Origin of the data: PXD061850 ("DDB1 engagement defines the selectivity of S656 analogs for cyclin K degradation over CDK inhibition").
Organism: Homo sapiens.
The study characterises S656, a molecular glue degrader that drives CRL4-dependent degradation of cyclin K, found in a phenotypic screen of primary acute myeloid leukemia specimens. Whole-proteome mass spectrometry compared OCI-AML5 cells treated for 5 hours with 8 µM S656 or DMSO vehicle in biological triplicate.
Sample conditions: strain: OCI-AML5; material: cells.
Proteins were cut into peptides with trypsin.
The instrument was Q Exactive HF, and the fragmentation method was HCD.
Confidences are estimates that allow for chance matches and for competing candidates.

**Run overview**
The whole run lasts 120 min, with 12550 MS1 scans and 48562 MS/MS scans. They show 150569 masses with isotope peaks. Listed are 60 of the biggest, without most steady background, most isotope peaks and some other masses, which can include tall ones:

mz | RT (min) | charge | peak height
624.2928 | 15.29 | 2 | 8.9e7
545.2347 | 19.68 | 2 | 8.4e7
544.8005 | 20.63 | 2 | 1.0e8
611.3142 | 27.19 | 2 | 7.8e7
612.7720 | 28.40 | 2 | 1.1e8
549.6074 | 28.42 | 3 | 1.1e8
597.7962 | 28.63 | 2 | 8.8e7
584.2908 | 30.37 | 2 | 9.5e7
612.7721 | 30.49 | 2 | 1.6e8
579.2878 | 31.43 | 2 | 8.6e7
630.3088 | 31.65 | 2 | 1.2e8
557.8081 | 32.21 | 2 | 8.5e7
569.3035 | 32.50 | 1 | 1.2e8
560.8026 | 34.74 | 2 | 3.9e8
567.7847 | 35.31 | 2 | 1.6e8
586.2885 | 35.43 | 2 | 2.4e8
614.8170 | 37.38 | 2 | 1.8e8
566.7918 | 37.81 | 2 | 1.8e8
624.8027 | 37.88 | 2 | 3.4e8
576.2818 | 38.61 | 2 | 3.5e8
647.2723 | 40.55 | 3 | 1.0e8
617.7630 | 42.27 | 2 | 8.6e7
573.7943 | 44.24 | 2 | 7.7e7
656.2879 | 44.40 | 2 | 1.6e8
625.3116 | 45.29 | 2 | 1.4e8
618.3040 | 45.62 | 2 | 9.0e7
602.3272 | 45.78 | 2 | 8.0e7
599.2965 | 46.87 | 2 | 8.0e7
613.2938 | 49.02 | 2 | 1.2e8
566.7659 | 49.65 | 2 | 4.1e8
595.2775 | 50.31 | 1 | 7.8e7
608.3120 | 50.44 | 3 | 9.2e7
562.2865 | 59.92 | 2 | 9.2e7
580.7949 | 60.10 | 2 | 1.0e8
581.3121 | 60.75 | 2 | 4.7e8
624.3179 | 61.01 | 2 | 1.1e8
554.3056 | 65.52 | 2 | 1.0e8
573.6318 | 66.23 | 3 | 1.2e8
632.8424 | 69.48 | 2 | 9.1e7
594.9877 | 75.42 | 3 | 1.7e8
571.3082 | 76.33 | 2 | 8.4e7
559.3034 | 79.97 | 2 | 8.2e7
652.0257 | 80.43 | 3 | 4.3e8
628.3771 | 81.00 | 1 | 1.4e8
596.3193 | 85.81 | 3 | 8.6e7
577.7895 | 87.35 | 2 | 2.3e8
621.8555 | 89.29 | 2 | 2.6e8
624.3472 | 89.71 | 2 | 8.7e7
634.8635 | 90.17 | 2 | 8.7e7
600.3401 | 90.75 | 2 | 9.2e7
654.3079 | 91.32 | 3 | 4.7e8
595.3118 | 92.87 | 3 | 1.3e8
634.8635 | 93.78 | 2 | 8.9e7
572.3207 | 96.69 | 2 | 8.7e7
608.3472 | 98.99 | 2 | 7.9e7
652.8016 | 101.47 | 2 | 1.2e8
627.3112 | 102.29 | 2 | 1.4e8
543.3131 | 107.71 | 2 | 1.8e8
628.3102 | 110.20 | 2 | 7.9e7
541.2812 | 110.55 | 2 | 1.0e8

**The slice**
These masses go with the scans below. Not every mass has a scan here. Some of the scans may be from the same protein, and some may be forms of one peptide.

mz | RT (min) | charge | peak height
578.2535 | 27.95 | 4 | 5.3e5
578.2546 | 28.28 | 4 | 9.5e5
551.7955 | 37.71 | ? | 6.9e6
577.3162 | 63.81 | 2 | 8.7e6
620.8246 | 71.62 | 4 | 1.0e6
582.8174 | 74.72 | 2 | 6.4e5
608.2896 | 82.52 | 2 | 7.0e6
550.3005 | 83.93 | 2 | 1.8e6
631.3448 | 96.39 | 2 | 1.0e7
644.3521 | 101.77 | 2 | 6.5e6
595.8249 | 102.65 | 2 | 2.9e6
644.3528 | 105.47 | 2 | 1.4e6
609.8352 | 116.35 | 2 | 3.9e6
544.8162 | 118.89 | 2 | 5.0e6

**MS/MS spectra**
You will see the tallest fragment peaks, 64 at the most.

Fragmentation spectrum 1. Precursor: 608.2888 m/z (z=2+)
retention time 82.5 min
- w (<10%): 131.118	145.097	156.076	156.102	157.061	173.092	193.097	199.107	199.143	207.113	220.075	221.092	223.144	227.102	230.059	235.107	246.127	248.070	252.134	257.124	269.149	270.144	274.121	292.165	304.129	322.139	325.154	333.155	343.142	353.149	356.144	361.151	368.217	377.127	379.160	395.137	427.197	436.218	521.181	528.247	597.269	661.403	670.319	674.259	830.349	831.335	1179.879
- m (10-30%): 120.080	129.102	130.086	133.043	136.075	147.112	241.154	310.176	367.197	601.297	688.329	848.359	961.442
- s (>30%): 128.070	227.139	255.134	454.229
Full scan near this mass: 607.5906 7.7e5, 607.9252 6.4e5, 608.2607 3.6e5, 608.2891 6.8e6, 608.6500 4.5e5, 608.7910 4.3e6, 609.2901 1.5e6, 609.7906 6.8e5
Matched peaks:
147.11 → y1
310.18 → y2
367.20 → y3
454.23 → y4
601.30 → y5
688.33 → y6
848.36 → y7
961.44 → y8
255.13 → b2
368.22 → b3
528.25 → b4
129.10 → y1-H2O
130.09 → y1-NH3
292.17 → y2-H2O
436.22 → y4-H2O
670.32 → y6-H2O
830.35 → y7-H2O
831.34 → y7-NH3
597.27 → b5-H2O
227.14 → a2
193.10 → internal GY-CO
207.11 → internal SF-CO
220.08 → internal C(cam)S-CO
221.09 → internal GY
230.06 → internal C(cam)S-H2O
235.11 → internal SF
246.13 → internal LC(cam)-CO
248.07 → internal C(cam)S
274.12 → internal LC(cam)
304.13 → internal SFS-H2O
322.14 → internal SFS
343.14 → internal LC(cam)S-H2O
361.15 → internal LC(cam)S
377.13 → internal C(cam)SF-H2O
379.16 → internal SFSG
395.14 → internal C(cam)SF
120.08 → F immonium
133.04 → C(cam) immonium
136.08 → Y immonium
First choice: (+26)-VELC(cam)SFSGYK
Certainty: good
Could also be: nothing close
Source protein: Large ribosomal subunit protein eL24 (RPL24, P83731)

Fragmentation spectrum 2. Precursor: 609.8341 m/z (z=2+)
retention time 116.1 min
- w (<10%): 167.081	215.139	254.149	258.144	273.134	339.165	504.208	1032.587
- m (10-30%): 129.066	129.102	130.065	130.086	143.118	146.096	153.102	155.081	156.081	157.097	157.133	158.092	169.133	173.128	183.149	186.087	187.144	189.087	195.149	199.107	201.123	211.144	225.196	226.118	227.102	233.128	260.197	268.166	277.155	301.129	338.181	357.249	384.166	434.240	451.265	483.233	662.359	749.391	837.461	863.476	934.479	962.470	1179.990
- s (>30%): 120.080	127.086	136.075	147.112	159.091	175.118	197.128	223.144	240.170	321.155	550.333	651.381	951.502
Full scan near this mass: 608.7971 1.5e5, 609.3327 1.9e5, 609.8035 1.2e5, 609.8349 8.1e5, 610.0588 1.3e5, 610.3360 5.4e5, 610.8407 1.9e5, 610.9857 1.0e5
Matched peaks:
175.12 → y1
338.18 → y2
451.27 → y3
550.33 → y4
651.38 → y5
837.46 → y6
951.50 → y7
155.08 → b1
268.17 → b2
158.09 → y1-NH3
321.16 → y2-NH3
434.24 → y3-NH3
934.48 → y7-NH3
863.48 → b7-H2O
127.09 → a1
240.17 → a2
173.13 → internal TV-CO
201.12 → internal TV
273.13 → internal NW-CO
277.16 → internal LY
301.13 → internal NW
136.08 → Y immonium
159.09 → W immonium
First choice: (+26)-QINWTVLYR
Certainty: good
Could also be: nothing close
Source protein: Large ribosomal subunit protein eL24 (RPL24, P83731)

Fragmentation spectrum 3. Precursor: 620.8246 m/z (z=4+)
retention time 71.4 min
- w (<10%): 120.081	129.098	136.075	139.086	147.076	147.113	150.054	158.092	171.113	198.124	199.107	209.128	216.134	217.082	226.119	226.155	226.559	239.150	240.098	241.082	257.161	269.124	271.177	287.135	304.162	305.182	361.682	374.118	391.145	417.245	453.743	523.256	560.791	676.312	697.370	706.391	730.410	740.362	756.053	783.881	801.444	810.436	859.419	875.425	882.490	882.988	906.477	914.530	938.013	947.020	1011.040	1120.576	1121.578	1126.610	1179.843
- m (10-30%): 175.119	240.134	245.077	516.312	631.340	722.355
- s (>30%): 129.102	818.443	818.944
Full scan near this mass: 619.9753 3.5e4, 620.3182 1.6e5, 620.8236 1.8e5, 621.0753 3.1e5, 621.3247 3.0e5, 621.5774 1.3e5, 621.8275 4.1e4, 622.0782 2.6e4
Matched peaks:
175.12 → y1
304.16 → y2
417.25 → y3
209.13 → y3^2+
516.31 → y4
631.34 → y5
730.41 → y6
801.44 → y7
914.53 → y8
1126.61 → y10
818.44 → y14^2+
882.49 → y15^2+
1011.04 → y17^2+
216.13 → b2
783.88 → b13^2+
158.09 → y1-NH3
287.14 → y2-NH3
697.37 → y12-NH3^2+
938.01 → y16-NH3^2+
198.12 → b2-H2O
199.11 → b2-NH3
374.12 → internal DEE
722.36 → internal PQQRPD
818.94 → y14^2+ isotope
882.99 → y15^2+ isotope
First choice: SKDEEQKPQQRPDLAVDVLER
Certainty: firm
Could also be: nothing close
Source protein: Leukocyte-associated immunoglobulin-like receptor 1 (LAIR1, Q6GTX8)

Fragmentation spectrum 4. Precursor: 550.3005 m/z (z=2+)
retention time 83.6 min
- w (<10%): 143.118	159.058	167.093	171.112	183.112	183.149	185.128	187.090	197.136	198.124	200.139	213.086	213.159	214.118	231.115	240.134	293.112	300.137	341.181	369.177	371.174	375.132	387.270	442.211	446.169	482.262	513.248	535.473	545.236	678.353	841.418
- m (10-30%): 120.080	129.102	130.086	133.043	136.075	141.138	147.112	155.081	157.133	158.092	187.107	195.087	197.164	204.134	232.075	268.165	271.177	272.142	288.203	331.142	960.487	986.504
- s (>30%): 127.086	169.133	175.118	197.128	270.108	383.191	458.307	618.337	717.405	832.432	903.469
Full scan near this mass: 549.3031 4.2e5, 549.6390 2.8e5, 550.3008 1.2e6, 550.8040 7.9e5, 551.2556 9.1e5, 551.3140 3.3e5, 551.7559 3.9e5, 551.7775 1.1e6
Matched peaks:
175.12 → y1
288.20 → y2
387.27 → y3
458.31 → y4
618.34 → y5
717.41 → y6
832.43 → y7
903.47 → y8
960.49 → y9
197.13 → b2
268.17 → b3
383.19 → b4
482.26 → b5
158.09 → y1-NH3
271.18 → y2-NH3
169.13 → a2
143.12 → internal AV-CO
171.11 → internal AV
213.16 → internal VL
232.08 → internal C(cam)A
331.14 → internal VC(cam)A
375.13 → internal DVC(cam)
446.17 → internal ADVC(cam)
133.04 → C(cam) immonium
First choice: (+26)-LGADVC(cam)AVLR
Certainty: good
Could also be: nothing close
Source protein: Phosphomevalonate kinase (PMVK, Q15126)

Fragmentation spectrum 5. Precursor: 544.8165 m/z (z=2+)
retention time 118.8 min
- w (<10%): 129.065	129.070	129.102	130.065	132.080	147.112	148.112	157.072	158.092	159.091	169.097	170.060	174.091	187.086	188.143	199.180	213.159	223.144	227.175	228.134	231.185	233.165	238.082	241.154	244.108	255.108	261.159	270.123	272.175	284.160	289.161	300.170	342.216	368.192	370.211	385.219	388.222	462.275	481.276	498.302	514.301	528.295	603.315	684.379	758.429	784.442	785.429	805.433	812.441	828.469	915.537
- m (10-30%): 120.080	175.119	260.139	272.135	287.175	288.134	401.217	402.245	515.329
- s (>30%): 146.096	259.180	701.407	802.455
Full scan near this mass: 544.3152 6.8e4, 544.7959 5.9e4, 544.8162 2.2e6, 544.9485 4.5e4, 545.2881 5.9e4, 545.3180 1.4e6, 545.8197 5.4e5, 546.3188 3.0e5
Matched peaks:
175.12 → y1
289.16 → y2
402.25 → y3
515.33 → y4
701.41 → y5
802.46 → y6
915.54 → y7
174.09 → b1
287.18 → b2
388.22 → b3
158.09 → y1-NH3
272.14 → y2-NH3
385.22 → y3-NH3
498.30 → y4-NH3
684.38 → y5-NH3
784.44 → y6-H2O
785.43 → y6-NH3
370.21 → b3-H2O
146.10 → a1
259.18 → a2
199.18 → internal IL-CO
227.18 → internal IL
228.13 → internal LN
260.14 → internal TW-CO
270.12 → internal TW-H2O
272.18 → internal WI-CO
288.13 → internal TW
300.17 → internal WI
401.22 → internal LTW
514.30 → internal LTWI
120.08 → F immonium
159.09 → W immonium
First choice: (+26)-FLTWILNR
Certainty: good
Could also be: nothing close
Source protein: Asparagine--tRNA ligase, cytoplasmic (NARS1, O43776)

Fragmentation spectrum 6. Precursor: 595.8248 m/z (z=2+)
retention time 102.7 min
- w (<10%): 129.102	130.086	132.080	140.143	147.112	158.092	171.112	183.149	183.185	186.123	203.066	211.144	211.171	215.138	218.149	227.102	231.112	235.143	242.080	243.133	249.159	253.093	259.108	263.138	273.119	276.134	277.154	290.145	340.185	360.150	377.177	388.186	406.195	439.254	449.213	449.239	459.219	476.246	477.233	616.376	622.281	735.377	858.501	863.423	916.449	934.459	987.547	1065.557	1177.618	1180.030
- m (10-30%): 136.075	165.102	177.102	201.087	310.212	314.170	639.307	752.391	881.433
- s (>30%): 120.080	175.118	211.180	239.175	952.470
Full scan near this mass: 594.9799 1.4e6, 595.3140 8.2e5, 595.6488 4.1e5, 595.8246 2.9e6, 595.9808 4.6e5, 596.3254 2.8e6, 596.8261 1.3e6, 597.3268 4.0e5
Matched peaks:
175.12 → y1
290.15 → y2
377.18 → y3
476.25 → y4
639.31 → y5
752.39 → y6
881.43 → y7
952.47 → y8
1065.56 → y9
239.18 → b2
310.21 → b3
439.25 → b4
158.09 → y1-NH3
273.12 → y2-NH3
360.15 → y3-NH3
459.22 → y4-NH3
622.28 → y5-NH3
863.42 → y7-H2O
934.46 → y8-H2O
211.18 → a2
201.09 → internal AE
203.07 → internal SD
215.14 → internal EL-CO
235.14 → internal YV-CO
243.13 → internal EL
249.16 → internal LY-CO
263.14 → internal YV
277.15 → internal LY
314.17 → internal LAE
388.19 → internal ELY-H2O
406.20 → internal ELY
477.23 → internal AELY
136.08 → Y immonium
First choice: (+26)-VLAELYVSDR
Certainty: good
Could also be: nothing close
Source protein: Asparagine--tRNA ligase, cytoplasmic (NARS1, O43776)

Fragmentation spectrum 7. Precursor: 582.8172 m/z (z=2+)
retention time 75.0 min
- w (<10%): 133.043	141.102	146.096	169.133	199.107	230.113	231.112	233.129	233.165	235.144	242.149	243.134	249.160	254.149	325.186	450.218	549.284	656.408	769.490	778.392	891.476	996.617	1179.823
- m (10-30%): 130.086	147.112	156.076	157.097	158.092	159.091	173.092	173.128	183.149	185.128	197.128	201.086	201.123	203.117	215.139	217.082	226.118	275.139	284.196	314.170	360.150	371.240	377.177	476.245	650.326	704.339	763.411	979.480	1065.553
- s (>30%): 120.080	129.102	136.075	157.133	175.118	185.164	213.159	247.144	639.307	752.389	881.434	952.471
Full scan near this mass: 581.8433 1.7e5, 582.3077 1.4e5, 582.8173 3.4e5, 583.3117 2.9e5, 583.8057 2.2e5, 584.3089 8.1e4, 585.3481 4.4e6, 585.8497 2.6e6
Relative to scan 6, the neutral mass is about 26.02 Da lighter. The peaks in common include scan 6's y1, y3, y4, y5, y6, y7, y8 and y9. Shifted by that mass: that scan's b2 to 213.16, b3 to 284.20.
Matched peaks:
175.12 → y1
377.18 → y3
476.25 → y4
639.31 → y5
752.39 → y6
881.43 → y7
952.47 → y8
1065.55 → y9
213.16 → b2
284.20 → b3
158.09 → y1-NH3
360.15 → y3-NH3
185.16 → a2
157.13 → internal LA-CO
173.09 → internal AE-CO
185.13 → internal LA
201.09 → internal AE
215.14 → internal EL-CO
243.13 → internal EL
314.17 → internal LAE
136.08 → Y immonium
First choice: VLAELYVSDR
Certainty: firm
Could also be: nothing close
Source protein: Asparagine--tRNA ligase, cytoplasmic (NARS1, O43776)

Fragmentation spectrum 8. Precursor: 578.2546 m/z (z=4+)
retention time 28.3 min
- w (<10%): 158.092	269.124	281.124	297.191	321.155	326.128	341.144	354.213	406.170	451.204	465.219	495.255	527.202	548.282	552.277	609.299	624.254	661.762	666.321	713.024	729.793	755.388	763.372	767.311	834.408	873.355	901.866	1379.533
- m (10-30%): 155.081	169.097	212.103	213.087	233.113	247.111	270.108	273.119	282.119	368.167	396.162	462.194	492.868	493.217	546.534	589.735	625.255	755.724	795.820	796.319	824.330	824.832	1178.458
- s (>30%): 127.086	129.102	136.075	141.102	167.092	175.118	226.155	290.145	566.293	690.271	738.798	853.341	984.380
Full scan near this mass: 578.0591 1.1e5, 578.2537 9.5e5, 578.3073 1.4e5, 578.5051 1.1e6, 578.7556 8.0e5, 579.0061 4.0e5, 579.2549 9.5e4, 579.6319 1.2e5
Matched peaks:
175.12 → y1
290.15 → y2
462.19 → y4
625.26 → y5
796.32 → y7
853.34 → y8
984.38 → y9
1178.46 → y10
589.74 → y10^2+
661.76 → y12^2+
1379.53 → y13
690.27 → y13^2+
738.80 → y14^2+
492.87 → y14^3+
767.31 → y15^2+
795.82 → y16^2+
824.33 → y17^2+
169.10 → b2
297.19 → b3
566.29 → b6
834.41 → b10
158.09 → y1-NH3
273.12 → y2-NH3
729.79 → y14-H2O^2+
548.28 → b6-H2O
141.10 → a2
127.09 → internal GP-CO
155.08 → internal GP
212.10 → internal GPG
213.09 → internal PD
226.16 → internal PK
269.12 → internal GPGG
270.11 → internal PDG
282.12 → internal SH(cam)
326.13 → internal H(cam)M
396.16 → internal GGSH(cam)
493.22 → internal PGGSH(cam)
495.26 → internal PKPDG
624.25 → internal PGGSH(cam)M
136.08 → Y immonium
824.83 → y17^2+ isotope
First choice: APKPDGPGGGPGGSH(cam)MGGNYGDDR
Certainty: good
Could also be: nothing close
Source protein: RNA-binding protein FUS (FUS, P35637)

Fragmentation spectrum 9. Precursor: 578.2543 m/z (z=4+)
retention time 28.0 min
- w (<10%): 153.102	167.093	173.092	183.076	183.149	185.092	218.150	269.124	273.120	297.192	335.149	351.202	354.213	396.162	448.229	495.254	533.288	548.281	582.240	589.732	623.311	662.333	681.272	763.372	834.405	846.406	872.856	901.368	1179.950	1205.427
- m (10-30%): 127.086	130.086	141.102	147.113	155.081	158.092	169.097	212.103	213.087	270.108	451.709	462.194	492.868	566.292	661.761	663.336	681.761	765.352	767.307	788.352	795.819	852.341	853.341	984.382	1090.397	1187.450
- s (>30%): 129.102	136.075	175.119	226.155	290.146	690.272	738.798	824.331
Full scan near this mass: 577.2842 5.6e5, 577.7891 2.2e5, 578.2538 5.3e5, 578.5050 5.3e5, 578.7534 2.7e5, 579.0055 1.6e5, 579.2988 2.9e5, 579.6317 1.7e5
Same precursor as scan 8 and at about the same time. The peaks in common include that scan's y10^2+, y12^2+, y13^2+, y14^2+, y14^3+, y15^2+, y16^2+ and y17^2+.
Matched peaks:
175.12 → y1
290.15 → y2
462.19 → y4
853.34 → y8
984.38 → y9
589.73 → y10^2+
661.76 → y12^2+
690.27 → y13^2+
738.80 → y14^2+
492.87 → y14^3+
767.31 → y15^2+
795.82 → y16^2+
824.33 → y17^2+
872.86 → y18^2+
582.24 → y18^3+
901.37 → y19^2+
169.10 → b2
297.19 → b3
566.29 → b6
834.41 → b10
158.09 → y1-NH3
273.12 → y2-NH3
681.27 → y13-H2O^2+
681.76 → y13-NH3^2+
548.28 → b6-H2O
141.10 → a2
127.09 → internal GP-CO
155.08 → internal GP
185.09 → internal PD-CO
212.10 → internal GPG
213.09 → internal PD
226.16 → internal PK
269.12 → internal GPGG
270.11 → internal PDG
396.16 → internal GGSH(cam)
495.25 → internal PKPDG
136.08 → Y immonium
First choice: APKPDGPGGGPGGSH(cam)MGGNYGDDR
Certainty: good
Could also be: nothing close
Source protein: RNA-binding protein FUS (FUS, P35637)

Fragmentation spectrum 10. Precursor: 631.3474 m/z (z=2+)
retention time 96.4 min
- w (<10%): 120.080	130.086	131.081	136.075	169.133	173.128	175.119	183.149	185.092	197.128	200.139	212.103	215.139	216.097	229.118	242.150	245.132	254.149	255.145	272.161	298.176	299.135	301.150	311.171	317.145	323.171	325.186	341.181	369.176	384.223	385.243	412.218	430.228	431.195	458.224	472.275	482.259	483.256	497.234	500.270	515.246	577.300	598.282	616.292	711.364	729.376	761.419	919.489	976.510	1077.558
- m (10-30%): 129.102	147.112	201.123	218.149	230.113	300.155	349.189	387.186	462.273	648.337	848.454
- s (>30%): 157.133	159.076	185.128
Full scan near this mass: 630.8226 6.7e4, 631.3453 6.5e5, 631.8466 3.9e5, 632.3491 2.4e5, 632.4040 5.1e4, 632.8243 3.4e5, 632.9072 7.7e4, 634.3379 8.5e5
Matched peaks:
147.11 → y1
218.15 → y2
349.19 → y3
462.27 → y4
577.30 → y5
648.34 → y6
761.42 → y7
848.45 → y8
919.49 → y9
976.51 → y10
1077.56 → y11
185.13 → b2
129.10 → y1-H2O
130.09 → y1-NH3
200.14 → y2-H2O
201.12 → y2-NH3
325.19 → b4-H2O
483.26 → b6-H2O
157.13 → a2
131.08 → internal TG-CO
159.08 → internal TG
197.13 → internal IT-H2O
212.10 → internal TGA-H2O
215.14 → internal IT
216.10 → internal GAS
229.12 → internal DI
230.11 → internal TGA
245.13 → internal IM
254.15 → internal ITG-H2O
272.16 → internal ITG
300.16 → internal LAD
317.15 → internal TGAS
387.19 → internal SLAD
431.20 → internal ADIM
First choice: AITGASLADIMAK
Certainty: firm
Could also be: nothing close
Source protein: Large ribosomal subunit protein eL24 (RPL24, P83731)

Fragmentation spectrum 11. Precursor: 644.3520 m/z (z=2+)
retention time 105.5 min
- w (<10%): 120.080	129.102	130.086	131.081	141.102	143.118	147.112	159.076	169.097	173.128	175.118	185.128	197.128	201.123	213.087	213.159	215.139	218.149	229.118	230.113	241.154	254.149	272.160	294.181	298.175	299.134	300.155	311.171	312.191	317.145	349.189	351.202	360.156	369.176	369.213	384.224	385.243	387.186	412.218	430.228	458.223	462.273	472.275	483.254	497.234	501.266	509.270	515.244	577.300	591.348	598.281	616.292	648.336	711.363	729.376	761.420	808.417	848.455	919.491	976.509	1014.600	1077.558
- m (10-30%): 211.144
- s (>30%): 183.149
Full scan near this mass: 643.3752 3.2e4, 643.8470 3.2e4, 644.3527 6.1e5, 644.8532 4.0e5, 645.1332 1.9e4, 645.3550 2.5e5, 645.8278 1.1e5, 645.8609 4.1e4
Relative to scan 10, this peptide measures about 26.01 Da heavier. Shared peaks include scan 10's y4, y5, y6, y7, y8, y9, y10 and y11. Shifted by that mass: that scan's b2 to 211.14.
Matched peaks:
147.11 → y1
218.15 → y2
349.19 → y3
462.27 → y4
577.30 → y5
648.34 → y6
761.42 → y7
848.46 → y8
919.49 → y9
976.51 → y10
1077.56 → y11
211.14 → b2
312.19 → b3
369.21 → b4
129.10 → y1-H2O
130.09 → y1-NH3
201.12 → y2-NH3
294.18 → b3-H2O
351.20 → b4-H2O
509.27 → b6-H2O
808.42 → b9-H2O
183.15 → a2
131.08 → internal TG-CO
159.08 → internal TG
185.13 → internal LA
197.13 → internal IT-H2O
215.14 → internal IT
229.12 → internal DI
230.11 → internal TGA
254.15 → internal ITG-H2O
272.16 → internal ITG
300.16 → internal LAD
317.15 → internal TGAS
360.16 → internal DIM
387.19 → internal SLAD
First choice: (+26)-AITGASLADIMAK
Certainty: good
Could also be: nothing close
Source protein: Large ribosomal subunit protein eL24 (RPL24, P83731)

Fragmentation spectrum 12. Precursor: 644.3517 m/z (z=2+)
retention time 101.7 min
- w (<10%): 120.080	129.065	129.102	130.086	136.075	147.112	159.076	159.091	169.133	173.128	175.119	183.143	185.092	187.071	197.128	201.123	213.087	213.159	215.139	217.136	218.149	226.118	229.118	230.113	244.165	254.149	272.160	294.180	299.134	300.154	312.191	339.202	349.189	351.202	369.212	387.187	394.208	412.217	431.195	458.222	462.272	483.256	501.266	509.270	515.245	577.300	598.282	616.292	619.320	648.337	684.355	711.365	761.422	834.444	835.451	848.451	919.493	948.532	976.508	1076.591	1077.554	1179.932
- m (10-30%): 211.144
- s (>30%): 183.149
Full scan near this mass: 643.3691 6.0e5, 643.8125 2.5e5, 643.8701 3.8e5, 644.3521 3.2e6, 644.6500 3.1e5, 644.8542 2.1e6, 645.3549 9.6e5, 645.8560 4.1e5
Same precursor as scan 11, but 4 min earlier. Shared peaks include that scan's y4, y5, y6, y7, y8, y9, y10 and y11.
Matched peaks:
147.11 → y1
218.15 → y2
349.19 → y3
462.27 → y4
577.30 → y5
648.34 → y6
761.42 → y7
848.45 → y8
919.49 → y9
976.51 → y10
1077.55 → y11
211.14 → b2
312.19 → b3
369.21 → b4
129.10 → y1-H2O
130.09 → y1-NH3
201.12 → y2-NH3
294.18 → b3-H2O
351.20 → b4-H2O
509.27 → b6-H2O
183.15 → a2
129.07 → internal GA
159.08 → internal TG
187.07 → internal AD
197.13 → internal IT-H2O
215.14 → internal IT
229.12 → internal DI
230.11 → internal TGA
254.15 → internal ITG-H2O
272.16 → internal ITG
300.15 → internal LAD
387.19 → internal SLAD
431.20 → internal ADIM
First choice: (+26)-AITGASLADIMAK
Certainty: good
Could also be: nothing close
Source protein: Large ribosomal subunit protein eL24 (RPL24, P83731)

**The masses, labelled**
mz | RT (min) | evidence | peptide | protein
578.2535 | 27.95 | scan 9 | APKPDGPGGGPGGSH(cam)MGGNYGDDR | FUS
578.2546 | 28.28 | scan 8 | APKPDGPGGGPGGSH(cam)MGGNYGDDR | FUS
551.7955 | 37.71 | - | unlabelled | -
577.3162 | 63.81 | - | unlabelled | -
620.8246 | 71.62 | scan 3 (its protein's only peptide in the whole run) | SKDEEQKPQQRPDLAVDVLER | LAIR1 (rests on one peptide)
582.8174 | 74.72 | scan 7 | VLAELYVSDR | NARS1
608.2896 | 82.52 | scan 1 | (+26)-VELC(cam)SFSGYK | RPL24
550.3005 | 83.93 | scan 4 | (+26)-LGADVC(cam)AVLR | PMVK
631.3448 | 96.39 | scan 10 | AITGASLADIMAK | RPL24
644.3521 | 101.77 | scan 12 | (+26)-AITGASLADIMAK | RPL24
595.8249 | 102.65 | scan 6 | (+26)-VLAELYVSDR | NARS1
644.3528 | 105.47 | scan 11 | (+26)-AITGASLADIMAK | RPL24
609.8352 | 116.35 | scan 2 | (+26)-QINWTVLYR | RPL24
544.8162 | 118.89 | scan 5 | (+26)-FLTWILNR | NARS1

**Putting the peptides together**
- Scans 1, 2, 10, 11 and 12: 3 peptides of Large ribosomal subunit protein eL24 (RPL24, P83731). These scans cover residues 3-12, 48-56 and 81-93 of its 157 residues.
- Scans 5, 6 and 7: 2 peptides of Asparagine--tRNA ligase, cytoplasmic (NARS1, O43776). These scans cover residues 2-11 and 523-530 of its 548 residues.